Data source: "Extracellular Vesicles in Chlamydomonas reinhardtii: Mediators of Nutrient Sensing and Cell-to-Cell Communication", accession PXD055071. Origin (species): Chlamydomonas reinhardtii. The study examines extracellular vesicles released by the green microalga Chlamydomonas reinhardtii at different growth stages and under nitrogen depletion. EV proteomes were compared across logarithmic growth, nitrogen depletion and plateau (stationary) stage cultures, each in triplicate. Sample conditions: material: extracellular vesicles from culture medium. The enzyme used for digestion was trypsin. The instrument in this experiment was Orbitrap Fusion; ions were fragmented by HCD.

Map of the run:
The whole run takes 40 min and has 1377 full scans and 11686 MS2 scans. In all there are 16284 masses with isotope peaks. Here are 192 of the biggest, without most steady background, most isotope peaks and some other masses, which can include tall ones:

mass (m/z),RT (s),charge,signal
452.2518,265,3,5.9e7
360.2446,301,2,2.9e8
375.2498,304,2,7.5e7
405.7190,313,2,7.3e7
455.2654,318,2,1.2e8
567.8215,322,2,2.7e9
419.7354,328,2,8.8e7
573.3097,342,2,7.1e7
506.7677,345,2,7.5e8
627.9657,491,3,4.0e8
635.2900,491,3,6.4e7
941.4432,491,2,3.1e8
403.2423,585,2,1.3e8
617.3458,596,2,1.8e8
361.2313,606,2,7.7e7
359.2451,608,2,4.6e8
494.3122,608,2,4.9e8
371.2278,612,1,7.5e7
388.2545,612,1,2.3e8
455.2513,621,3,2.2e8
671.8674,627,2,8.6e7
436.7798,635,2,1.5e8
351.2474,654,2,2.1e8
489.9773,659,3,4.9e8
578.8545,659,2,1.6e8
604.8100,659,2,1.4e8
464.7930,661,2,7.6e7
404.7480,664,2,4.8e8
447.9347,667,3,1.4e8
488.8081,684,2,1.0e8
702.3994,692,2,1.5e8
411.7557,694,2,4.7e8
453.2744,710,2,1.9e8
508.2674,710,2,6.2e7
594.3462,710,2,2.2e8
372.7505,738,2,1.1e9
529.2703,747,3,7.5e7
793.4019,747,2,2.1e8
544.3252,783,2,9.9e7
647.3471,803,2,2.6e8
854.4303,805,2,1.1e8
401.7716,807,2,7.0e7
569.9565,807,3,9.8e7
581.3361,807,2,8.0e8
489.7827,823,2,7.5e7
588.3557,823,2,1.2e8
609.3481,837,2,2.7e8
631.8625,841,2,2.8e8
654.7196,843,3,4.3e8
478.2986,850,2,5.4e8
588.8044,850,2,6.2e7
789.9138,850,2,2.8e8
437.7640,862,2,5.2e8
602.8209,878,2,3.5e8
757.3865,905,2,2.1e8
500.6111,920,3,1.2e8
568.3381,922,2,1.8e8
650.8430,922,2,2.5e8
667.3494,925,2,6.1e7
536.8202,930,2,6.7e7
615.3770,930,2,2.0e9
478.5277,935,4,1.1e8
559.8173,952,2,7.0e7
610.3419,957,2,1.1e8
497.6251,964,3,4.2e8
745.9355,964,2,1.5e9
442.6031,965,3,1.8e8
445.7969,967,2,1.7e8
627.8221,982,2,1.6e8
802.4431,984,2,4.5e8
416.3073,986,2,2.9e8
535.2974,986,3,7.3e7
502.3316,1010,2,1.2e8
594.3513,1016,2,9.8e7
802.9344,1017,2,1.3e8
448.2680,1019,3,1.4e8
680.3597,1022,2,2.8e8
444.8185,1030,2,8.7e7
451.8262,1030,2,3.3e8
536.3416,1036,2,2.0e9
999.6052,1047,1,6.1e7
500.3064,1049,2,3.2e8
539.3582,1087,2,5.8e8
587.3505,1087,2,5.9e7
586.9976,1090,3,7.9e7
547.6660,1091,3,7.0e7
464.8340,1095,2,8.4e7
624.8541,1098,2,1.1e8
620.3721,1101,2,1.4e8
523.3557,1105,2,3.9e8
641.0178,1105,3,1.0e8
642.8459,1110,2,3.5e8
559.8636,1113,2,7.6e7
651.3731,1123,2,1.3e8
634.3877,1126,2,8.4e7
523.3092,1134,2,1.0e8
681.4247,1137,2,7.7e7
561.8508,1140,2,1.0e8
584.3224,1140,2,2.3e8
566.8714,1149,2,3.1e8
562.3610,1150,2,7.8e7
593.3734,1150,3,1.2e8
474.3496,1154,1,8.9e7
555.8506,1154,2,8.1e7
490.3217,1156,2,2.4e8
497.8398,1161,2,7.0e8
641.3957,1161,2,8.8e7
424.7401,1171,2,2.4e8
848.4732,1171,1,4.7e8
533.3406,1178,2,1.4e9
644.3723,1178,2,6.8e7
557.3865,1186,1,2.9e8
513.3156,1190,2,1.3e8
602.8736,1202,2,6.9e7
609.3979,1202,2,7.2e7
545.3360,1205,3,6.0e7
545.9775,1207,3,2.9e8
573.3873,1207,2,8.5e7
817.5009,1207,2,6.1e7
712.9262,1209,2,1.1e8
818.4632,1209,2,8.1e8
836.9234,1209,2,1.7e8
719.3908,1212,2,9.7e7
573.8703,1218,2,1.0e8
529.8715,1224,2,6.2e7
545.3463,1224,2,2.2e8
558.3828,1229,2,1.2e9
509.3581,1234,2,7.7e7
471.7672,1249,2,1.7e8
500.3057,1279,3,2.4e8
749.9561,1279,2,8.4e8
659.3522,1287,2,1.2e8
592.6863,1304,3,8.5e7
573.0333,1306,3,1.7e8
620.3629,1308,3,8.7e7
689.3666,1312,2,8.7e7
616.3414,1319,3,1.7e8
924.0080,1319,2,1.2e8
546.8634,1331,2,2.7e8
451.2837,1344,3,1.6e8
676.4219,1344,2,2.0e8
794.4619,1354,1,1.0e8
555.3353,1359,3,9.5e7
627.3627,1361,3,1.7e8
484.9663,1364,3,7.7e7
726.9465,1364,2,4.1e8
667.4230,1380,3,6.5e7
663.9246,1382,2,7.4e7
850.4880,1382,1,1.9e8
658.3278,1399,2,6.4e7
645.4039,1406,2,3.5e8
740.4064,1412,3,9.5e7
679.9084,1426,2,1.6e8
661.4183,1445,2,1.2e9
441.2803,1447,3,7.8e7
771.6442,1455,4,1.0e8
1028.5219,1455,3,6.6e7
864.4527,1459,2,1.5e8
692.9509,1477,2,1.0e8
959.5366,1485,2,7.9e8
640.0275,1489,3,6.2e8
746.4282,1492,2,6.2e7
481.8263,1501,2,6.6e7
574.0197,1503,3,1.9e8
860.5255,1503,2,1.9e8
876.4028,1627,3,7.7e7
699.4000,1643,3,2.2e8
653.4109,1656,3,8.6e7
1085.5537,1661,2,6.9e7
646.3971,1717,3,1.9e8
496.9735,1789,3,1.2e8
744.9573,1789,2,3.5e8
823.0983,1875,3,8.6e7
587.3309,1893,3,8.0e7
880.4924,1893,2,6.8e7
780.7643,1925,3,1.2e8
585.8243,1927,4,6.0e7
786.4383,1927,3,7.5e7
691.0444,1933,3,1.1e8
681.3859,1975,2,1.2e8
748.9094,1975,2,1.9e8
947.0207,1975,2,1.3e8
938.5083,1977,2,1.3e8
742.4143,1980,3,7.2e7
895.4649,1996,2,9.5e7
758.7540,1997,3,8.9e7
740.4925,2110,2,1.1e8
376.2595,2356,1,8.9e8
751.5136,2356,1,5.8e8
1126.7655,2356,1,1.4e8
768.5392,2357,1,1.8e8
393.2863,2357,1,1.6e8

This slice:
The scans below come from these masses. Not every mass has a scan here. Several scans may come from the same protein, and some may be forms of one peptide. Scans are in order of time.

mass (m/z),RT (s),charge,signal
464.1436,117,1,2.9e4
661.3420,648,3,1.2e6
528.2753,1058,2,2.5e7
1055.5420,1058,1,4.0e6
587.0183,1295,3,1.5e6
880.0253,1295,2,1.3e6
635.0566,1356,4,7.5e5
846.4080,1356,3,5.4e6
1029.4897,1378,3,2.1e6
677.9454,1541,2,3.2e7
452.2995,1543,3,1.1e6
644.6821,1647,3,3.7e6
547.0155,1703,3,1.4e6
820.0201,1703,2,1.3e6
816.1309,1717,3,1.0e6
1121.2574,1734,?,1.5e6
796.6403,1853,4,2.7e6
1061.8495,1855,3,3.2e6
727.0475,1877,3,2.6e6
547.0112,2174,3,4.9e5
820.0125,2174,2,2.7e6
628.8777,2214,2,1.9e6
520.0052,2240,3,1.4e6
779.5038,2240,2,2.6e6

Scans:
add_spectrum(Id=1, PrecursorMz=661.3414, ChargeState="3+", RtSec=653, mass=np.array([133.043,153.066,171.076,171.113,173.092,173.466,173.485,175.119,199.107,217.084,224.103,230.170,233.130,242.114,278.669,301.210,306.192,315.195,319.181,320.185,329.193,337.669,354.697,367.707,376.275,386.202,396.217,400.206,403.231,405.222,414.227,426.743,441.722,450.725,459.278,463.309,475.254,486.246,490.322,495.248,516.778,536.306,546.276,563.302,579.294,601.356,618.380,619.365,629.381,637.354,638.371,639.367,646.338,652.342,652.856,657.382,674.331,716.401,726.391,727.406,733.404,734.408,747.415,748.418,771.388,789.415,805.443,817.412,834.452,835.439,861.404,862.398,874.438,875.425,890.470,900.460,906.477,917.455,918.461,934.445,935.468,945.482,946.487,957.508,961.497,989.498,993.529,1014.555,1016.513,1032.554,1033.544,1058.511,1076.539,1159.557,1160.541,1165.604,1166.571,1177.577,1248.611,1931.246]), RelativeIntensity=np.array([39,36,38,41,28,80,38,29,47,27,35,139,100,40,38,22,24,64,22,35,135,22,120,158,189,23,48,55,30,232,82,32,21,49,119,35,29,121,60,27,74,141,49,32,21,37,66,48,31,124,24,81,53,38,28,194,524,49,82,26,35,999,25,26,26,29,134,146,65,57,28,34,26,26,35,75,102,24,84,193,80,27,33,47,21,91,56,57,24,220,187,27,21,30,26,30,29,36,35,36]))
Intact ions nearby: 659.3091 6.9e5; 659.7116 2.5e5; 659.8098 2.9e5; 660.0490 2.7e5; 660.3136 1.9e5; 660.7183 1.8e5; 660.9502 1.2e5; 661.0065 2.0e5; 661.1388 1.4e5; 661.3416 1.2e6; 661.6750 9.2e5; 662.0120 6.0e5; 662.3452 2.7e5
First choice: [TMT6plex]-ATGPTC[Carbamidomethyl]TASTAPTC[Carbamidomethyl]K[TMT6plex] (prob. 99%)
Fragment matches: 133.04 (imm C(cam)); 230.17 (whole tag); 301.21 (b_1); 319.18 (y_3(2+)); 367.71 (y_4(2+)); 376.28 (y_1); 403.23 (y_5(2+)); 459.28 (b_3); 536.31 (y_2); 629.38 (a_5); 637.35 (y_3); 639.37 (b_5-H2O); 657.38 (b_5); 716.40 (y_4-H2O); 734.41 (y_4); 789.42 (a_6); 805.44 (y_5); 817.41 (b_6); 900.46 (b_7-H2O); 906.48 (y_6); 918.46 (b_7); 961.50 (a_8); 989.50 (b_8); 993.53 (y_7); 1058.51 (b_9-H2O); 1076.54 (b_9); 1159.56 (b_10-H2O); 1165.60 (y_9); 1177.58 (b_10); 1248.61 (b_11)

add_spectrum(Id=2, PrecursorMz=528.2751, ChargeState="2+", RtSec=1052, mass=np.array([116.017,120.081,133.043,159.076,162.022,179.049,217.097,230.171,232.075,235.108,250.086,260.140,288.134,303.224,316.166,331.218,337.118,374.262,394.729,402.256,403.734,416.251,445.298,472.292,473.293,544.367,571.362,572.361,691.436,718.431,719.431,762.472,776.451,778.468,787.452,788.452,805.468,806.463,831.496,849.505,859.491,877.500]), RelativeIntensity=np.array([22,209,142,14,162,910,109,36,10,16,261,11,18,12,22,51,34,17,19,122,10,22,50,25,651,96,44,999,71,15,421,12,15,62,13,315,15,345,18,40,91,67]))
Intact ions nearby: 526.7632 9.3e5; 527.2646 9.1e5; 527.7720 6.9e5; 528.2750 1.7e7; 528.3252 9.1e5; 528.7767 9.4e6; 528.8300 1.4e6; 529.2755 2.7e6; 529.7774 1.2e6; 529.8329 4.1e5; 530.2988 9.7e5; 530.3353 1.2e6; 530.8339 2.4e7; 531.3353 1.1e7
First choice: [TMT6plex]-TAAVFSAC[Carbamidomethyl] (prob. 99%)
Fragment matches: 120.08 (imm F); 133.04 (imm C(cam)); 159.08 (int. SA); 179.05 (y_1); 217.10 (int. FS-H2O); 230.17 (whole tag); 232.08 (y_2-H2O); 235.11 (int. FS); 250.09 (y_2); 303.22 (a_1); 331.22 (b_1); 337.12 (y_3); 374.26 (a_2); 402.26 (b_2); 445.30 (a_3); 473.29 (b_3); 544.37 (a_4); 572.36 (b_4); 691.44 (a_5); 719.43 (b_5); 778.47 (a_6); 788.45 (b_6-H2O); 806.46 (b_6); 849.51 (a_7); 859.49 (b_7-H2O); 877.50 (b_7)

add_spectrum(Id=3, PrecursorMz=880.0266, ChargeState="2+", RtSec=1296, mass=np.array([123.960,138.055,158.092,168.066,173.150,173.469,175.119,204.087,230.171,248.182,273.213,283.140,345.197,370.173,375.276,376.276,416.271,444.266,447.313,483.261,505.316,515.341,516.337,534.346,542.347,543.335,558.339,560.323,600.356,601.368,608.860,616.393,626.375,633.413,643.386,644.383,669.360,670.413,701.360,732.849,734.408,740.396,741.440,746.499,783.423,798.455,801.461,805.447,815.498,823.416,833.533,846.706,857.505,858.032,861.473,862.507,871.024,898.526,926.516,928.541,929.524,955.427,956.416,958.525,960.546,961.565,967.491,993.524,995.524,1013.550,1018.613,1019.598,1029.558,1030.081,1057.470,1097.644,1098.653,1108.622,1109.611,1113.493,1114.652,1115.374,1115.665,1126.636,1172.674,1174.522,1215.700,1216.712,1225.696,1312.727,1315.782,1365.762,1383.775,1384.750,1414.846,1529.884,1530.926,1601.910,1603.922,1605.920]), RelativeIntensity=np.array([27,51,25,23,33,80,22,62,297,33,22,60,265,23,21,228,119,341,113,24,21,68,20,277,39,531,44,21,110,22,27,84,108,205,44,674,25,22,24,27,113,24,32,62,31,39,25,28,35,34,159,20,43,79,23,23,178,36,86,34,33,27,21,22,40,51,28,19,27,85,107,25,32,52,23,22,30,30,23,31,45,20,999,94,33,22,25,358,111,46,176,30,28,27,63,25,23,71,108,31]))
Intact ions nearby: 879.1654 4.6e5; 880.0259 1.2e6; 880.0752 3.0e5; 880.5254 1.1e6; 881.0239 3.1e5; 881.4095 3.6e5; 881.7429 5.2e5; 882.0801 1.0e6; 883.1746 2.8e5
First choice: [TMT6plex]-DVVTPGQSIVSAK[TMT6plex] (prob. 99%)
Fragment matches: 230.17 (whole tag); 283.14 (int. PGQ); 345.20 (b_1); 370.17 (int. PGQS); 376.28 (y_1); 416.27 (a_2); 444.27 (b_2); 447.31 (y_2); 515.34 (a_3); 516.34 (y_3-H2O); 534.35 (y_3); 543.34 (b_3); 558.34 (y_9(2+)); 608.86 (y_10(2+)); 616.39 (y_4-NH3); 626.38 (b_4-H2O); 633.41 (y_4); 644.38 (b_4); 741.44 (b_5); 746.50 (y_5); 798.46 (b_6); 833.53 (y_6); 871.02 (prec-H2O(2+)); 898.53 (a_7); 926.52 (b_7); 1013.55 (b_8); 1018.61 (y_8); 1097.64 (y_9-H2O); 1098.65 (y_9-H2O 13C); 1108.62 (b_9-H2O); 1109.61 (b_9-NH3); 1115.67 (y_9); 1126.64 (b_9); 1216.71 (y_10); 1225.70 (b_10); 1312.73 (b_11); 1315.78 (y_11); 1365.76 (b_12-H2O); 1383.78 (b_12); 1414.85 (y_12)

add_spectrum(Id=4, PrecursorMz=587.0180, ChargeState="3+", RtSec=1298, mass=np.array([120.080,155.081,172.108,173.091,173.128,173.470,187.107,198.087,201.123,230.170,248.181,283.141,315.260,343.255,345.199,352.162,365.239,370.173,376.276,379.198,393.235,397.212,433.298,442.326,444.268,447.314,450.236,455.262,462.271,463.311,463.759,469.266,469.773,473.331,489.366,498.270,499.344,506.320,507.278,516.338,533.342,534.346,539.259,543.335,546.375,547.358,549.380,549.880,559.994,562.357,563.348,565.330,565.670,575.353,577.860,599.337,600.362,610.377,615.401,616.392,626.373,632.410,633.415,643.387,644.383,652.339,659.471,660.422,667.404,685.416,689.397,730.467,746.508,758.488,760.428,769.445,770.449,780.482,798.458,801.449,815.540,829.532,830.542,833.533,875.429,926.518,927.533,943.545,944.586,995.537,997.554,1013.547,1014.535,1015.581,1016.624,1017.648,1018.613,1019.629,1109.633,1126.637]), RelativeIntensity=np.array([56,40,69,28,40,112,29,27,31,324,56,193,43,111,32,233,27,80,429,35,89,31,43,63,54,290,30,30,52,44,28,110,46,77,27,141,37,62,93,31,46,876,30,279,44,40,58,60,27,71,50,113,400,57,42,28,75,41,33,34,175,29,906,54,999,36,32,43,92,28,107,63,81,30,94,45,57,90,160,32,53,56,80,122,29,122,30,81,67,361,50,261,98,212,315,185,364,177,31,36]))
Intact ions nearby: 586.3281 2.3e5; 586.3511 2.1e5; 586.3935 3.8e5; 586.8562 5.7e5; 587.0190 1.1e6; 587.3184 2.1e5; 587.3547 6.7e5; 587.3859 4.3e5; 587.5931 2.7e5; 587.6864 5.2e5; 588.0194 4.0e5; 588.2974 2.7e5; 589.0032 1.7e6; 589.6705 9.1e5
Same neutral mass as scan 3, in a different charge state and at about the same time. The peaks in common include scan 3's b_8, b_9, y_1, y_2, y_3, y_4, y_6 and y_8.
First choice: [TMT6plex]-DVVTPGQSIVSAK[TMT6plex] (prob. 99%)
Fragment matches: 155.08 (int. PG); 173.13 (int. VT-CO); 187.11 (int. VS); 201.12 (int. VT); 230.17 (whole tag); 283.14 (int. PGQ); 345.20 (b_1); 365.24 (y_5-NH3(2+)); 370.17 (int. PGQS); 376.28 (y_1); 444.27 (b_2); 447.31 (y_2); 516.34 (y_3-H2O); 534.35 (y_3); 543.34 (b_3); 615.40 (y_4-H2O); 616.39 (y_4-NH3); 626.37 (b_4-H2O); 633.42 (y_4); 644.38 (b_4); 798.46 (b_6); 833.53 (y_6); 926.52 (b_7); 995.54 (b_8-H2O); 1013.55 (b_8); 1018.61 (y_8); 1126.64 (b_9)

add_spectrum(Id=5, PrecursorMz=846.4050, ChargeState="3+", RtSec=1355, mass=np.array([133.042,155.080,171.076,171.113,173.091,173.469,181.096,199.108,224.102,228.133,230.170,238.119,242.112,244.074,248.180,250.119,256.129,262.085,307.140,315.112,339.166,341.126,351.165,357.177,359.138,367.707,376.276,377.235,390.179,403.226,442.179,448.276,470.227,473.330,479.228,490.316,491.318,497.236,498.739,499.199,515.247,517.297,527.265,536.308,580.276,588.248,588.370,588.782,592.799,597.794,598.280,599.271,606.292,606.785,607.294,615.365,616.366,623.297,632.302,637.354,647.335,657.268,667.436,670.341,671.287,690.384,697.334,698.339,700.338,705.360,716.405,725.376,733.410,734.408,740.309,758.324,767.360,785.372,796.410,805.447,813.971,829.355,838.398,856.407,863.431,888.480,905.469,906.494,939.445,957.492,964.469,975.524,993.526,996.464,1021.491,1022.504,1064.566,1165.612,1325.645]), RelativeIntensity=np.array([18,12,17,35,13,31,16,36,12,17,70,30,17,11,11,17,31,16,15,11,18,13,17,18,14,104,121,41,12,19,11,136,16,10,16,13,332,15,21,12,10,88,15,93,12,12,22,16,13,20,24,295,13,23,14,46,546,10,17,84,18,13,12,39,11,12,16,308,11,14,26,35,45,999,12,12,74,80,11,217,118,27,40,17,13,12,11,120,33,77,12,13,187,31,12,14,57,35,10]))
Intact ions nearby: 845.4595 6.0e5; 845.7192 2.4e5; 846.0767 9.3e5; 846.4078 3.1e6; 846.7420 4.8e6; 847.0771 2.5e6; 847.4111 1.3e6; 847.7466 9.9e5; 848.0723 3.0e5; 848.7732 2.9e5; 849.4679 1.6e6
Relative to scan 1, the neutral mass is about 555.19 Da heavier. Shared peaks include scan 1's y_3, y_4, y_4(2+), y_5, y_5(2+), y_6, y_7 and y_9. Shifted by that mass: scan 1's b_1 to 856.41 (b_6 here).
First choice: [TMT6plex]-FAC[Trioxidation]VSATGPTC[Carbamidomethyl]TASTAPTC[Carbamidomethyl]K[TMT6plex] (prob. 90%)
Fragment matches: 133.04 (imm C(cam)); 155.08 (int. GP); 171.11 (int. PT-CO); 173.09 (int. AT); 181.10 (int. PT-H2O); 199.11 (int. PT); 230.17 (whole tag); 238.12 (int. TGP-H2O); 244.07 (int. TC[Carbamidomethyl]-H2O); 256.13 (int. TGP); 262.09 (int. TC[Carbamidomethyl]); 341.13 (int. PTC[Carbamidomethyl]-H2O); 357.18 (int. TGPT); 359.14 (int. PTC[Carbamidomethyl]); 367.71 (y_4(2+)); 376.28 (y_1); 377.24 (b_1); 403.23 (y_5(2+)); 448.28 (b_2); 536.31 (y_2); 599.27 (b_3); 637.35 (y_3); 670.34 (a_4); 698.34 (b_4); 716.41 (y_4-H2O); 734.41 (y_4); 767.36 (b_5-H2O); 785.37 (b_5); 805.45 (y_5); 838.40 (b_6-H2O); 856.41 (b_6); 888.48 (y_6-H2O); 906.49 (y_6); 939.45 (b_7-H2O); 975.52 (y_7-H2O); 993.53 (y_7); 996.46 (b_8-H2O); 1064.57 (y_8); 1165.61 (y_9); 1325.65 (y_10)

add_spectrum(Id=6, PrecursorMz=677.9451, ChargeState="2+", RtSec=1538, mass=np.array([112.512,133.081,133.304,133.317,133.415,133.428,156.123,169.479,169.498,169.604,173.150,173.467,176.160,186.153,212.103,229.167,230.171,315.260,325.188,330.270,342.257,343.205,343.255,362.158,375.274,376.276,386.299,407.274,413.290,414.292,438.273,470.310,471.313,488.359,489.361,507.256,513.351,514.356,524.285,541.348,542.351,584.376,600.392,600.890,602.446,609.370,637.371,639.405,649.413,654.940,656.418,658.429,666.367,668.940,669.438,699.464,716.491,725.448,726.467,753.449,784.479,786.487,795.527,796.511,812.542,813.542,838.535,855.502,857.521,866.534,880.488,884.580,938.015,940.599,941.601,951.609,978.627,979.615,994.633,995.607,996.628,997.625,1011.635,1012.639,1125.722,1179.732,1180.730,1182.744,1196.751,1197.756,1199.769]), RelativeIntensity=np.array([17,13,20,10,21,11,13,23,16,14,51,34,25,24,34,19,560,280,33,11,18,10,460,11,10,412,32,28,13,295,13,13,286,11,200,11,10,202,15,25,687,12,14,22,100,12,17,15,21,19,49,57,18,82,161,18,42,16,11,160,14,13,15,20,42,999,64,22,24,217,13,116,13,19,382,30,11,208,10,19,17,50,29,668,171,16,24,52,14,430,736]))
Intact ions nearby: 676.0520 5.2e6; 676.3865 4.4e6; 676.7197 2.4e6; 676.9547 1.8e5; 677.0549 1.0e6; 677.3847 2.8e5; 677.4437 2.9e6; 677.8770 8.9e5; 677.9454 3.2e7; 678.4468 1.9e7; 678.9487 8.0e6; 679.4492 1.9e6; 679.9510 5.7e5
First choice: [TMT6plex]-IAGAPNLLK[TMT6plex] (prob. 99%)
Fragment matches: 212.10 (int. PN); 230.17 (whole tag); 315.26 (a_1); 325.19 (int. PNL); 343.26 (b_1); 376.28 (y_1); 386.30 (a_2); 407.27 (y_5(2+)); 414.29 (b_2); 438.27 (int. PNLL); 471.31 (b_3); 489.36 (y_2); 514.36 (a_4); 542.35 (b_4); 602.45 (y_3); 639.41 (b_5); 668.94 (prec-H2O(2+)); 669.44 (prec-NH3(2+)); 699.46 (y_4-NH3); 716.49 (y_4); 725.45 (a_6); 753.45 (b_6); 796.51 (y_5-NH3); 813.54 (y_5); 838.54 (a_7); 866.53 (b_7); 884.58 (y_6); 941.60 (y_7); 979.62 (b_8); 995.61 (y_8-NH3); 1012.64 (y_8)

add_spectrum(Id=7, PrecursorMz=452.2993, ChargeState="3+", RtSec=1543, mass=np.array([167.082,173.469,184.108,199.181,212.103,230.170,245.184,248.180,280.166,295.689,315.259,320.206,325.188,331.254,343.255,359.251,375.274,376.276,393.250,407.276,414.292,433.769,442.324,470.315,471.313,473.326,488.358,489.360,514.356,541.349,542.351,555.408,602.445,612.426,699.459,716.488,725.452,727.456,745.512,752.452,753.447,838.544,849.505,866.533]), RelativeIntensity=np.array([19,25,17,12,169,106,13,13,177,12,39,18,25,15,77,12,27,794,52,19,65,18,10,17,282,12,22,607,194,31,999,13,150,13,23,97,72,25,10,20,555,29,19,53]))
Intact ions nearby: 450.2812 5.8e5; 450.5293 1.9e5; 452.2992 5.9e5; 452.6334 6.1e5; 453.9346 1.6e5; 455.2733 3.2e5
The same neutral mass as scan 6, at another charge and at about the same time. Shared peaks include that scan's b_4, b_6, b_7, y_1, y_2, y_3, y_4 and y_5(2+).
First choice: [TMT6plex]-IAGAPNLLK[TMT6plex] (prob. 99%)
Fragment matches: 184.11 (int. PN-CO); 212.10 (int. PN); 230.17 (whole tag); 245.18 (y_2(2+)); 315.26 (a_1); 325.19 (int. PNL); 343.26 (b_1); 359.25 (y_1-NH3); 376.28 (y_1); 407.28 (y_5(2+)); 414.29 (b_2); 471.31 (b_3); 489.36 (y_2); 514.36 (a_4); 542.35 (b_4); 602.45 (y_3); 699.46 (y_4-NH3); 716.49 (y_4); 725.45 (a_6); 753.45 (b_6); 849.51 (b_7-NH3); 866.53 (b_7)

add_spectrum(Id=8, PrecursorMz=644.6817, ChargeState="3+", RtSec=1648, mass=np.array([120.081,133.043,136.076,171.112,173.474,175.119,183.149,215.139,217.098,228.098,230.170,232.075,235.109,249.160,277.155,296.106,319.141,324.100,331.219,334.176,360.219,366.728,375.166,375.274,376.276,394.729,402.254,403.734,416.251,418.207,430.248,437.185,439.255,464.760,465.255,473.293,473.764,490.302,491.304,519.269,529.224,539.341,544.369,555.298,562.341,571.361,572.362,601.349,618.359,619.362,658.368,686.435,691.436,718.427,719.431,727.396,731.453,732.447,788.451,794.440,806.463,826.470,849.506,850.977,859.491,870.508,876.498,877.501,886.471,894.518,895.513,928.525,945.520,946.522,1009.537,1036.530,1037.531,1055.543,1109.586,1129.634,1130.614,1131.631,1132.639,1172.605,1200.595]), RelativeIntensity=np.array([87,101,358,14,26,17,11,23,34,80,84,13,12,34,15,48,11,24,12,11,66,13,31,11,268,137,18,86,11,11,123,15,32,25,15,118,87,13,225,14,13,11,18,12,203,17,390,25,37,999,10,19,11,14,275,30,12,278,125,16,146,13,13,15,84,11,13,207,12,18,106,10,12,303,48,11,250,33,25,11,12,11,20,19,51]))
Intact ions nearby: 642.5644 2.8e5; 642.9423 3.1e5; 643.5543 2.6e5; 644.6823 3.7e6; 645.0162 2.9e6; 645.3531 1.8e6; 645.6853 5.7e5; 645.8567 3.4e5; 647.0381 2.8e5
Relative to scan 2, the neutral mass is about 876.49 Da heavier. The peaks in common include that scan's b_1, b_2, b_3, b_4, b_5, b_6 and b_7. Shifted by that mass: that scan's y_1 to 1055.54 (y_7 here).
First choice: [TMT6plex]-TAAVFSAC[Carbamidomethyl]YLGADK[TMT6plex] (prob. 99%)
Fragment matches: 120.08 (imm F); 133.04 (imm C(cam)); 136.08 (imm Y); 171.11 (int. AV); 217.10 (int. FS-H2O); 230.17 (whole tag); 232.08 (int. AC[Carbamidomethyl]); 235.11 (int. FS); 249.16 (int. YL-CO); 277.16 (int. YL); 296.11 (int. C[Carbamidomethyl]Y-CO); 324.10 (int. C[Carbamidomethyl]Y); 331.22 (b_1); 334.18 (int. VFS); 366.73 (y_5(2+)); 376.28 (y_1); 402.25 (b_2); 437.19 (int. C[Carbamidomethyl]YL); 439.26 (y_6-H2O(2+)); 473.29 (b_3); 491.30 (y_2); 519.27 (y_7-H2O(2+)); 544.37 (a_4); 562.34 (y_3); 572.36 (b_4); 601.35 (y_4-H2O); 619.36 (y_4); 691.44 (a_5); 719.43 (b_5); 732.45 (y_5); 788.45 (b_6-H2O); 806.46 (b_6); 849.51 (a_7); 859.49 (b_7-H2O); 877.50 (b_7); 895.51 (y_6); 1009.54 (a_8); 1037.53 (b_8); 1055.54 (y_7); 1172.61 (a_9); 1200.60 (b_9)

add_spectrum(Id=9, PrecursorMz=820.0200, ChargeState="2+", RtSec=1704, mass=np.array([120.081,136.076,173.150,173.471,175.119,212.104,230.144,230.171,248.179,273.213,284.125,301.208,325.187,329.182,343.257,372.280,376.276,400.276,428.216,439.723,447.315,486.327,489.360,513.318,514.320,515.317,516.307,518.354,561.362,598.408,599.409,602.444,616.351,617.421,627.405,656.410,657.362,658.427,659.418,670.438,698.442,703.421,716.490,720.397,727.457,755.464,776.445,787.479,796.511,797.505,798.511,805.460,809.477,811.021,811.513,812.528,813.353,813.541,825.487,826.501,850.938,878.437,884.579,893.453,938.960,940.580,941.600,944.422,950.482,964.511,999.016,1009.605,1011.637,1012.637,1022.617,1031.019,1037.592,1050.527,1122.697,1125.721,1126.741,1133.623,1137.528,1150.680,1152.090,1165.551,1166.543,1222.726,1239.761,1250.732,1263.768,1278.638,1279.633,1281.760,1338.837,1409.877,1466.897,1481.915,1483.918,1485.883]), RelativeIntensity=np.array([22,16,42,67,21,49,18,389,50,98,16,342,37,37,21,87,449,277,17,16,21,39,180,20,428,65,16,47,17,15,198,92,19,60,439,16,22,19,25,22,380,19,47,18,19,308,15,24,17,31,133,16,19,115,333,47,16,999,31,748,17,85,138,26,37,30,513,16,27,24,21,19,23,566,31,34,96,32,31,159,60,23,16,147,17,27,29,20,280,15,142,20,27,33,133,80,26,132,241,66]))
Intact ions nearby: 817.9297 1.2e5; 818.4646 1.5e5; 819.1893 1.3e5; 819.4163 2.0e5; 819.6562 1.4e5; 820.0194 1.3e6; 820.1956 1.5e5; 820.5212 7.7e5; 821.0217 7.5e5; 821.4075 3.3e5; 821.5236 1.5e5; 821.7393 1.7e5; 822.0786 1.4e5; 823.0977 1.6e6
Relative to scan 7, the neutral mass is about 284.15 Da heavier. Recurring here: that scan's y_1, y_2, y_3 and y_4. Shifted by that mass: scan 7's b_1 to 627.41 (b_4 here), b_2 to 698.44 (b_5 here), b_3 to 755.46 (b_6 here), b_4 to 826.50 (b_7 here), b_6 to 1037.59 (b_9 here).
First choice: [TMT6plex]-AVNIAGAPNLLK[TMT6plex] (prob. 99%)
Fragment matches: 212.10 (int. PN); 230.17 (whole tag); 273.21 (a_1); 301.21 (b_1); 325.19 (int. PNL); 372.28 (a_2); 376.28 (y_1); 400.28 (b_2); 486.33 (a_3); 489.36 (y_2); 514.32 (b_3); 599.41 (a_4); 602.44 (y_3); 627.41 (b_4); 698.44 (b_5); 716.49 (y_4); 755.46 (b_6); 796.51 (y_5-NH3); 809.48 (b_7-NH3); 811.02 (prec-H2O(2+)); 811.51 (prec-NH3(2+)); 813.54 (y_5); 826.50 (b_7); 884.58 (y_6); 941.60 (y_7); 1009.61 (a_9); 1012.64 (y_8); 1037.59 (b_9); 1125.72 (y_9); 1150.68 (b_10); 1239.76 (y_10); 1263.77 (b_11); 1338.84 (y_11)

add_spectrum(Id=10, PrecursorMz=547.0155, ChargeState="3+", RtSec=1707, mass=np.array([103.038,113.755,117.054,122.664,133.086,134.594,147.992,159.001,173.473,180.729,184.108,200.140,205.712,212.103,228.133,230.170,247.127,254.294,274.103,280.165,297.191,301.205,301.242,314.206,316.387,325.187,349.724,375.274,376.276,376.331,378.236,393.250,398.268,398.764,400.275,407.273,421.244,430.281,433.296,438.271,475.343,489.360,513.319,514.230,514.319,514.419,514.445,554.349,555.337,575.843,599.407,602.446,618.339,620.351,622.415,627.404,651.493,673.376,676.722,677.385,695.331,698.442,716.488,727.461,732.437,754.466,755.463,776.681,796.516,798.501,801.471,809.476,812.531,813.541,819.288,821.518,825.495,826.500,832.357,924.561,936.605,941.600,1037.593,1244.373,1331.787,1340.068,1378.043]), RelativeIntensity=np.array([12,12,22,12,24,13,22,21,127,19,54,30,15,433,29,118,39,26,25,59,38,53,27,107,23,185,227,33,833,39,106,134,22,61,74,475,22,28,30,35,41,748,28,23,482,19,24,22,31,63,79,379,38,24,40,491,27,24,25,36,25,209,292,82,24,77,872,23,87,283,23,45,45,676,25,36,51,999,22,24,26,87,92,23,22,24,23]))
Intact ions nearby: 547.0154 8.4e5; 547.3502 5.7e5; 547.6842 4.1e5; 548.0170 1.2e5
The same neutral mass as scan 9, at another charge and at about the same time. Shared peaks include that scan's b_7, b_9, y_1, y_2, y_3, y_4, y_5 and y_7.
First choice: [TMT6plex]-AVNIAGAPNLLK[TMT6plex] (prob. 99%)
Fragment matches: 184.11 (int. PN-CO); 200.14 (int. NI-CO); 212.10 (int. PN); 228.13 (int. NI); 230.17 (whole tag); 301.21 (b_1); 325.19 (int. PNL); 376.28 (y_1); 398.76 (y_5-NH3(2+)); 400.28 (b_2); 407.27 (y_5(2+)); 438.27 (int. PNLL); 489.36 (y_2); 514.32 (b_3); 599.41 (a_4); 602.45 (y_3); 627.40 (b_4); 698.44 (b_5); 716.49 (y_4); 755.46 (b_6); 796.52 (y_5-NH3); 798.50 (a_7); 809.48 (b_7-NH3); 813.54 (y_5); 826.50 (b_7); 941.60 (y_7); 1037.59 (b_9)

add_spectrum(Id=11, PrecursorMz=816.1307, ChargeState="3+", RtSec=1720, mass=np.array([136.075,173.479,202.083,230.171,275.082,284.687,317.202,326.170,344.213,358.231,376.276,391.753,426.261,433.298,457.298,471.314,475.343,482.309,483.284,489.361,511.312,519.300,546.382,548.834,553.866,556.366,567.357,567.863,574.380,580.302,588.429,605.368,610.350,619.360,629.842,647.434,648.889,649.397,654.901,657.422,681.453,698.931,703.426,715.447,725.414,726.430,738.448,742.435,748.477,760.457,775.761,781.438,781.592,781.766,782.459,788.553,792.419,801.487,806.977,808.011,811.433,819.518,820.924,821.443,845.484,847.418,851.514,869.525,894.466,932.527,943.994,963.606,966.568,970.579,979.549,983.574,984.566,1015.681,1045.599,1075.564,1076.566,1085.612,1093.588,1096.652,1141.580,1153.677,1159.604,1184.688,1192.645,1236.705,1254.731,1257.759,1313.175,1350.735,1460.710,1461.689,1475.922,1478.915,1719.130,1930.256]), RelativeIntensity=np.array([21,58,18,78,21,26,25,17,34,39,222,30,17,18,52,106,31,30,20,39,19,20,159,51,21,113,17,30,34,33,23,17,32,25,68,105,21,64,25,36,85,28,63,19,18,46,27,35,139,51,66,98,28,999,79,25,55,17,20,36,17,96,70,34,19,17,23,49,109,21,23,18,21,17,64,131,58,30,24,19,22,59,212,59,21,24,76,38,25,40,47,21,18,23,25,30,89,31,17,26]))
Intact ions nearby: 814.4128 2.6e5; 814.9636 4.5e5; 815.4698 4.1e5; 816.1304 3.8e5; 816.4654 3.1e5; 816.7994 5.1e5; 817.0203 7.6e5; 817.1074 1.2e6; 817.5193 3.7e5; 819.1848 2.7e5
First choice: [TMT6plex]-QLPLTSNLGTVNC[Carbamidomethyl]ATTGIK[TMT6plex] (prob. 99%)
Fragment matches: 230.17 (whole tag); 358.23 (b_1); 376.28 (y_1); 471.31 (b_2); 489.36 (y_2); 546.38 (y_3); 647.43 (y_4); 681.45 (b_4); 748.48 (y_5); 819.52 (y_6); 851.51 (b_6-H2O); 869.53 (b_6); 979.55 (y_7); 983.57 (b_7); 1075.56 (y_8-H2O); 1076.57 (y_8-NH3); 1093.59 (y_8); 1096.65 (b_8); 1153.68 (b_9); 1192.65 (y_9); 1236.71 (b_10-H2O); 1254.73 (b_10); 1350.74 (y_11)

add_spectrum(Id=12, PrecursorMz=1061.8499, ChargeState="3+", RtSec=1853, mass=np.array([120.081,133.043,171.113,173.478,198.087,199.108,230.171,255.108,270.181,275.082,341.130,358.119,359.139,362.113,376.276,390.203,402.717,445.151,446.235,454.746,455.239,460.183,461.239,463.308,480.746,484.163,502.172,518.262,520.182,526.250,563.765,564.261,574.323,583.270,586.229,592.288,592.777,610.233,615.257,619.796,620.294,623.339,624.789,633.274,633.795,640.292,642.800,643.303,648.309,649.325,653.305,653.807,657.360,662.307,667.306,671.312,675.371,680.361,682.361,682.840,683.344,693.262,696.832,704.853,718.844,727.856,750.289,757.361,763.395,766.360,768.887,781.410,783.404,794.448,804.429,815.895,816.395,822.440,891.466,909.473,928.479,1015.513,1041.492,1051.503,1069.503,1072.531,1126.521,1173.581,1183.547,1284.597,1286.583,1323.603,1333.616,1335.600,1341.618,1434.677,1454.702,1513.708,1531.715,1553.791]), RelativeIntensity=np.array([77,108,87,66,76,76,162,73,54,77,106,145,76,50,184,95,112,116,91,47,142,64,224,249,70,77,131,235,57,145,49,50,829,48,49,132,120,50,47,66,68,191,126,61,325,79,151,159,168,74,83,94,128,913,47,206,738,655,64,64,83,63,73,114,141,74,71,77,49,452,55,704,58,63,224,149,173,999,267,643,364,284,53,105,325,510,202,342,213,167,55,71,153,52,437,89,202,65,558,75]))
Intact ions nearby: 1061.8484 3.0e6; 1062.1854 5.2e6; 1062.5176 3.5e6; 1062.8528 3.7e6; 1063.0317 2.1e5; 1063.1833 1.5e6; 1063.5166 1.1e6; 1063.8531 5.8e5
First choice: [TMT6plex]-C[Carbamidomethyl]AITFSC[Carbamidomethyl]GGTGLVVPTC[Carbamidomethyl]TGSFTGC[Carbamidomethyl]SK[TMT6plex] (prob. 99%)
Fragment matches: 120.08 (imm F); 133.04 (imm C(cam)); 171.11 (int. GL); 199.11 (int. PT); 230.17 (whole tag); 270.18 (int. GLV); 275.08 (int. C[Carbamidomethyl]GG); 341.13 (int. PTC[Carbamidomethyl]-H2O); 359.14 (int. PTC[Carbamidomethyl]); 362.11 (int. SC[Carbamidomethyl]GG); 376.28 (y_1); 390.20 (b_1); 461.24 (b_2); 463.31 (y_2); 574.32 (b_3); 623.34 (y_3); 657.36 (b_4-H2O); 667.31 (y_10(2+)); 675.37 (b_4); 680.36 (y_4); 757.36 (y_12-H2O(2+)); 763.40 (y_5-H2O); 766.36 (y_12(2+)); 781.41 (y_5); 794.45 (a_5); 804.43 (b_5-H2O); 815.90 (y_13(2+)); 816.40 (y_13(2+) 13C); 822.44 (b_5); 891.47 (b_6-H2O); 909.47 (b_6); 928.48 (y_6); 1015.51 (y_7); 1051.50 (b_7-H2O); 1069.50 (b_7); 1072.53 (y_8); 1126.52 (b_8); 1173.58 (y_9); 1183.55 (b_9); 1284.60 (b_10); 1323.60 (b_11-H2O); 1333.62 (y_10); 1341.62 (b_11); 1454.70 (b_12); 1513.71 (y_12-H2O); 1531.72 (y_12)

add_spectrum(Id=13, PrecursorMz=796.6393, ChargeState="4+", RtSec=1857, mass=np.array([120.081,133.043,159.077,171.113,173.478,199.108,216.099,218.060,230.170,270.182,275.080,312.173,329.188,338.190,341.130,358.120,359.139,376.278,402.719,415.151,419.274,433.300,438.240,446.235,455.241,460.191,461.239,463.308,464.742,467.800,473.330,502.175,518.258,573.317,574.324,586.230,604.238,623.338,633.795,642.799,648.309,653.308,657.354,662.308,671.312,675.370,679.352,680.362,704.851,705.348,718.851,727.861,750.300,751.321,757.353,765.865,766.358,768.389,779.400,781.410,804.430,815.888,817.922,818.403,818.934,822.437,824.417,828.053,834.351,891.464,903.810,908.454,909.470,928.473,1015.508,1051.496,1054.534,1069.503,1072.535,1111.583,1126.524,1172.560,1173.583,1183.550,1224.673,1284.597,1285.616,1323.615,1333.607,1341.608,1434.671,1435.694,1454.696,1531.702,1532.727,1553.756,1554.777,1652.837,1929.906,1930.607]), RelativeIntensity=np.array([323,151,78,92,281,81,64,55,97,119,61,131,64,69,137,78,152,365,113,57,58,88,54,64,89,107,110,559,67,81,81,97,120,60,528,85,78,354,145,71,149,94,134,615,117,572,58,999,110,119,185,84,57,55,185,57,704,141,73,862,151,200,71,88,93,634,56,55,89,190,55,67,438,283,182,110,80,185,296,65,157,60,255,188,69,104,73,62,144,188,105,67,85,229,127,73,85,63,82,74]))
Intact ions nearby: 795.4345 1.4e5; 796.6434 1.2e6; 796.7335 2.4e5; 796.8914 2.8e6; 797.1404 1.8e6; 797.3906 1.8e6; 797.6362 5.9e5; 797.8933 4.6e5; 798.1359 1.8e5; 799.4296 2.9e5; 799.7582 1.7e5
The same neutral mass as scan 12, in a different charge state and at about the same time. Recurring here: scan 12's y_6, y_7, y_8, y_9, y_10, y_12, y_12(2+) and y_13(2+).
First choice: [TMT6plex]-C[Carbamidomethyl]AITFSC[Carbamidomethyl]GGTGLVVPTC[Carbamidomethyl]TGSFTGC[Carbamidomethyl]SK[TMT6plex] (prob. 99%)
Fragment matches: 120.08 (imm F); 133.04 (imm C(cam)); 159.08 (int. GT); 171.11 (int. GL); 199.11 (int. PT); 216.10 (int. GGT); 218.06 (int. C[Carbamidomethyl]G); 230.17 (whole tag); 270.18 (int. GLV); 275.08 (int. C[Carbamidomethyl]GG); 312.17 (y_3(2+)); 341.13 (int. PTC[Carbamidomethyl]-H2O); 359.14 (int. PTC[Carbamidomethyl]); 376.28 (y_1); 461.24 (b_2); 463.31 (y_2); 464.74 (y_6(2+)); 574.32 (b_3); 604.24 (int. PTC[Carbamidomethyl]TGS); 623.34 (y_3); 653.31 (y_23(4+)); 657.35 (b_4-H2O); 675.37 (b_4); 680.36 (y_4); 757.35 (y_12-H2O(2+)); 766.36 (y_12(2+)); 781.41 (y_5); 804.43 (b_5-H2O); 815.89 (y_13(2+)); 822.44 (b_5); 891.46 (b_6-H2O); 909.47 (b_6); 928.47 (y_6); 1015.51 (y_7); 1051.50 (b_7-H2O); 1069.50 (b_7); 1072.54 (y_8); 1126.52 (b_8); 1172.56 (y_21-H2O(2+)); 1173.58 (y_9); 1183.55 (b_9); 1284.60 (b_10); 1323.62 (b_11-H2O); 1333.61 (y_10); 1341.61 (b_11); 1434.67 (y_11); 1454.70 (b_12); 1531.70 (y_12); 1553.76 (b_13); 1652.84 (b_14)

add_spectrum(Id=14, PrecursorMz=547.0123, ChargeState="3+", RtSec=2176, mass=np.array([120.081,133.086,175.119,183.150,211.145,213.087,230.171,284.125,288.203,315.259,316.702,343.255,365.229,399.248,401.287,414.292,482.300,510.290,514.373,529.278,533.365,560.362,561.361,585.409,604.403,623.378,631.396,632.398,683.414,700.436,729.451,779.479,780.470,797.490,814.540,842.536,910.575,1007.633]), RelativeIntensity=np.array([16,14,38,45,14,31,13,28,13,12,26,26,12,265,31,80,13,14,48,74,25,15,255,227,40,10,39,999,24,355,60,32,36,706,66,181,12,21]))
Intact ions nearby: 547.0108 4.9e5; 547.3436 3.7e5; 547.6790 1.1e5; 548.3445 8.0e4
First choice: [TMT6plex]-LAFAPLPDALLIR (prob. 99%)
Fragment matches: 120.08 (imm F); 175.12 (y_1); 183.15 (int. PL-CO); 211.15 (int. PL); 213.09 (int. PD); 230.17 (whole tag); 284.13 (int. PDA); 288.20 (y_2); 315.26 (a_1); 343.26 (b_1); 399.25 (y_7(2+)); 401.29 (y_3); 414.29 (b_2); 510.29 (int. PDALL); 514.37 (y_4); 533.37 (a_3); 561.36 (b_3); 585.41 (y_5); 604.40 (a_4); 623.38 (int. PDALLI); 632.40 (b_4); 683.41 (y_6-NH3); 700.44 (y_6); 729.45 (b_5); 779.48 (y_7-H2O); 780.47 (y_7-NH3); 797.49 (y_7); 814.54 (a_6); 842.54 (b_6); 910.58 (y_8); 1007.63 (y_9)

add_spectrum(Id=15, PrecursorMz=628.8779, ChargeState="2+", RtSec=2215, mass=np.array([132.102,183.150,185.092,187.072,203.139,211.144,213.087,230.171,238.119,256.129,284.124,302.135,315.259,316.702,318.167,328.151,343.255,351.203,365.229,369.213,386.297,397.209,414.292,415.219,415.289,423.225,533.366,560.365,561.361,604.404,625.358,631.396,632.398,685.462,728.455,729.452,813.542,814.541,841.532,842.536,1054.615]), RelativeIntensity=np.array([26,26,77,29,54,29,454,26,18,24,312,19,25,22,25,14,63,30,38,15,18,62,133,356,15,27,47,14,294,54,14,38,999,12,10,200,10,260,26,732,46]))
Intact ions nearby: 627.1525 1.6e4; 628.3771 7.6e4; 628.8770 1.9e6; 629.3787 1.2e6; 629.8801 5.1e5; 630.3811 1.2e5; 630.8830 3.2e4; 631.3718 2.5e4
Against scan 14, the neutral mass is about 382.27 Da lighter. The peaks in common include that scan's b_1, b_2, b_3, b_4, b_5 and b_6. Moved by the same mass: scan 14's y_4 to 132.10 (y_1 here), y_5 to 203.14 (y_2 here), y_6 to 318.17 (y_3 here), y_7 to 415.22 (y_4 here), y_9 to 625.36 (y_6 here).
First choice: [TMT6plex]-LAFAPLPDAL (prob. 99%)
Fragment matches: 132.10 (y_1); 183.15 (int. PL-CO); 185.09 (int. PD-CO); 187.07 (int. DA); 203.14 (y_2); 211.14 (int. PL); 213.09 (int. PD); 230.17 (whole tag); 284.12 (int. PDA); 315.26 (a_1); 318.17 (y_3); 343.26 (b_1); 386.30 (a_2); 397.21 (y_4-H2O); 414.29 (b_2); 415.22 (y_4); 423.23 (int. PLPD); 533.37 (a_3); 561.36 (b_3); 604.40 (a_4); 625.36 (y_6); 632.40 (b_4); 729.45 (b_5); 814.54 (a_6); 842.54 (b_6); 1054.62 (b_8)

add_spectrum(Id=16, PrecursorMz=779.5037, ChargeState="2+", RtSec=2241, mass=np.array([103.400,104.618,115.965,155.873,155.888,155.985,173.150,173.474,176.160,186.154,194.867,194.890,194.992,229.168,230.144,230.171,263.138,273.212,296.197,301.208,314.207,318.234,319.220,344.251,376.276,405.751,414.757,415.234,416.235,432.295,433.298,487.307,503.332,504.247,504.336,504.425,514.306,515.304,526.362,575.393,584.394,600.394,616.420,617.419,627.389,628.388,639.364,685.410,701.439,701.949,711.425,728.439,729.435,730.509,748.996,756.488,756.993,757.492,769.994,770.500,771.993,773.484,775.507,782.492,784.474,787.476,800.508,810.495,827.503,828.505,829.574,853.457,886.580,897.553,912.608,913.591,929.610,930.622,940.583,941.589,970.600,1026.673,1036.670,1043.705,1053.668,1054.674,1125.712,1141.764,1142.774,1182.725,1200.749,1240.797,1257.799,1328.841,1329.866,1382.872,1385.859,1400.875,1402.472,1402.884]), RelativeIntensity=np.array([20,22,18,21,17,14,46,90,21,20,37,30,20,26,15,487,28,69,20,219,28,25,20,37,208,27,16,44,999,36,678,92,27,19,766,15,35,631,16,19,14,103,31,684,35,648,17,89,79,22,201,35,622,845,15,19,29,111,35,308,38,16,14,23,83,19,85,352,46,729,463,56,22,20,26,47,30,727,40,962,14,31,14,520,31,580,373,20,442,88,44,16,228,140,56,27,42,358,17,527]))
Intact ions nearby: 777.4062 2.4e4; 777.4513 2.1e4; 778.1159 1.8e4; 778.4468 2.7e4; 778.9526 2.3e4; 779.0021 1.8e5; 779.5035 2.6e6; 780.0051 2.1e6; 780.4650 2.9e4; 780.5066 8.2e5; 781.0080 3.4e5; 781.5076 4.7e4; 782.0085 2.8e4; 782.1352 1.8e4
First choice: [TMT6plex]-ADVLTVLLAGK[TMT6plex] (prob. 99%)
Fragment matches: 230.17 (whole tag); 273.21 (a_1); 296.20 (int. VLT-H2O); 301.21 (b_1); 314.21 (int. VLT); 376.28 (y_1); 416.24 (b_2); 433.30 (y_2); 487.31 (a_3); 504.34 (y_3); 515.30 (b_3); 600.39 (y_4-NH3); 617.42 (y_4); 628.39 (b_4); 701.44 (a_5); 711.43 (b_5-H2O); 729.44 (b_5); 730.51 (y_5); 770.50 (prec-H2O(2+)); 800.51 (a_6); 810.50 (b_6-H2O); 828.51 (b_6); 829.57 (y_6); 912.61 (y_7-H2O); 913.59 (y_7-NH3); 930.62 (y_7); 941.59 (b_7); 1026.67 (y_8-NH3); 1036.67 (b_8-H2O); 1043.71 (y_8); 1054.67 (b_8); 1125.71 (b_9); 1142.77 (y_9); 1182.73 (b_10); 1257.80 (y_10)

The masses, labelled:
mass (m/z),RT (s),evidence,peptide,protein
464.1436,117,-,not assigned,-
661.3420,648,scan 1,[TMT6plex]-ATGPTC[Carbamidomethyl]TASTAPTC[Carbamidomethyl]K[TMT6plex],Uncharacterized protein (A0A2K3DCH9)
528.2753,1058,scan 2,[TMT6plex]-TAAVFSAC[Carbamidomethyl],Uncharacterized protein (A0A2K3DCH9)
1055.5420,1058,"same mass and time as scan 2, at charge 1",[TMT6plex]-TAAVFSAC[Carbamidomethyl],Uncharacterized protein (A0A2K3DCH9)
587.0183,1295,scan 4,[TMT6plex]-DVVTPGQSIVSAK[TMT6plex],Uncharacterized protein (A0A2K3DCH9)
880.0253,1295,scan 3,[TMT6plex]-DVVTPGQSIVSAK[TMT6plex],Uncharacterized protein (A0A2K3DCH9)
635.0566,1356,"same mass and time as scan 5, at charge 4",[TMT6plex]-FAC[Trioxidation]VSATGPTC[Carbamidomethyl]TASTAPTC[Carbamidomethyl]K[TMT6plex],Uncharacterized protein (A0A2K3DCH9)
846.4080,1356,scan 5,[TMT6plex]-FAC[Trioxidation]VSATGPTC[Carbamidomethyl]TASTAPTC[Carbamidomethyl]K[TMT6plex],Uncharacterized protein (A0A2K3DCH9)
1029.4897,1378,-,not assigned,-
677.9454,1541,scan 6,[TMT6plex]-IAGAPNLLK[TMT6plex],Uncharacterized protein (A0A2K3DCH9)
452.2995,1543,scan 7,[TMT6plex]-IAGAPNLLK[TMT6plex],Uncharacterized protein (A0A2K3DCH9)
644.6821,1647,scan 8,[TMT6plex]-TAAVFSAC[Carbamidomethyl]YLGADK[TMT6plex],Uncharacterized protein (A0A2K3DCH9)
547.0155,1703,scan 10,[TMT6plex]-AVNIAGAPNLLK[TMT6plex],Uncharacterized protein (A0A2K3DCH9)
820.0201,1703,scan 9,[TMT6plex]-AVNIAGAPNLLK[TMT6plex],Uncharacterized protein (A0A2K3DCH9)
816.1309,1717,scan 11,[TMT6plex]-QLPLTSNLGTVNC[Carbamidomethyl]ATTGIK[TMT6plex],Uncharacterized protein (A0A2K3DCH9)
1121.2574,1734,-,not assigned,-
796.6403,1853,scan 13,[TMT6plex]-C[Carbamidomethyl]AITFSC[Carbamidomethyl]GGTGLVVPTC[Carbamidomethyl]TGSFTGC[Carbamidomethyl]SK[TMT6plex],Uncharacterized protein (A0A2K3DCH9)
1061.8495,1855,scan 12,[TMT6plex]-C[Carbamidomethyl]AITFSC[Carbamidomethyl]GGTGLVVPTC[Carbamidomethyl]TGSFTGC[Carbamidomethyl]SK[TMT6plex],Uncharacterized protein (A0A2K3DCH9)
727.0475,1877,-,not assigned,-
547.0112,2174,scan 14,[TMT6plex]-LAFAPLPDALLIR,Uncharacterized protein (A0A2K3DCH9)
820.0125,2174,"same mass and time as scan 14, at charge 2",[TMT6plex]-LAFAPLPDALLIR,Uncharacterized protein (A0A2K3DCH9)
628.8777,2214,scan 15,[TMT6plex]-LAFAPLPDAL,Uncharacterized protein (A0A2K3DCH9)
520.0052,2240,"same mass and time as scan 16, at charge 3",[TMT6plex]-ADVLTVLLAGK[TMT6plex],Uncharacterized protein (A0A2K3DCH9)
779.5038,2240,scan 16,[TMT6plex]-ADVLTVLLAGK[TMT6plex],Uncharacterized protein (A0A2K3DCH9)

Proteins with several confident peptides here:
- Scans 1, 2, 3, 4, 5, 6, 7, 8, 9, 10, 11, 12, 13, 14, 15 and 16: 12 peptides of Uncharacterized protein (CHLRE_09g392867v5, A0A2K3DCH9). These scans cover residues 2090-2109, 2118-2143, 2290-2303, 2349-2361, 2381-2399, 2483-2495, 2554-2565 and 2630-2640 of its 4389 residues.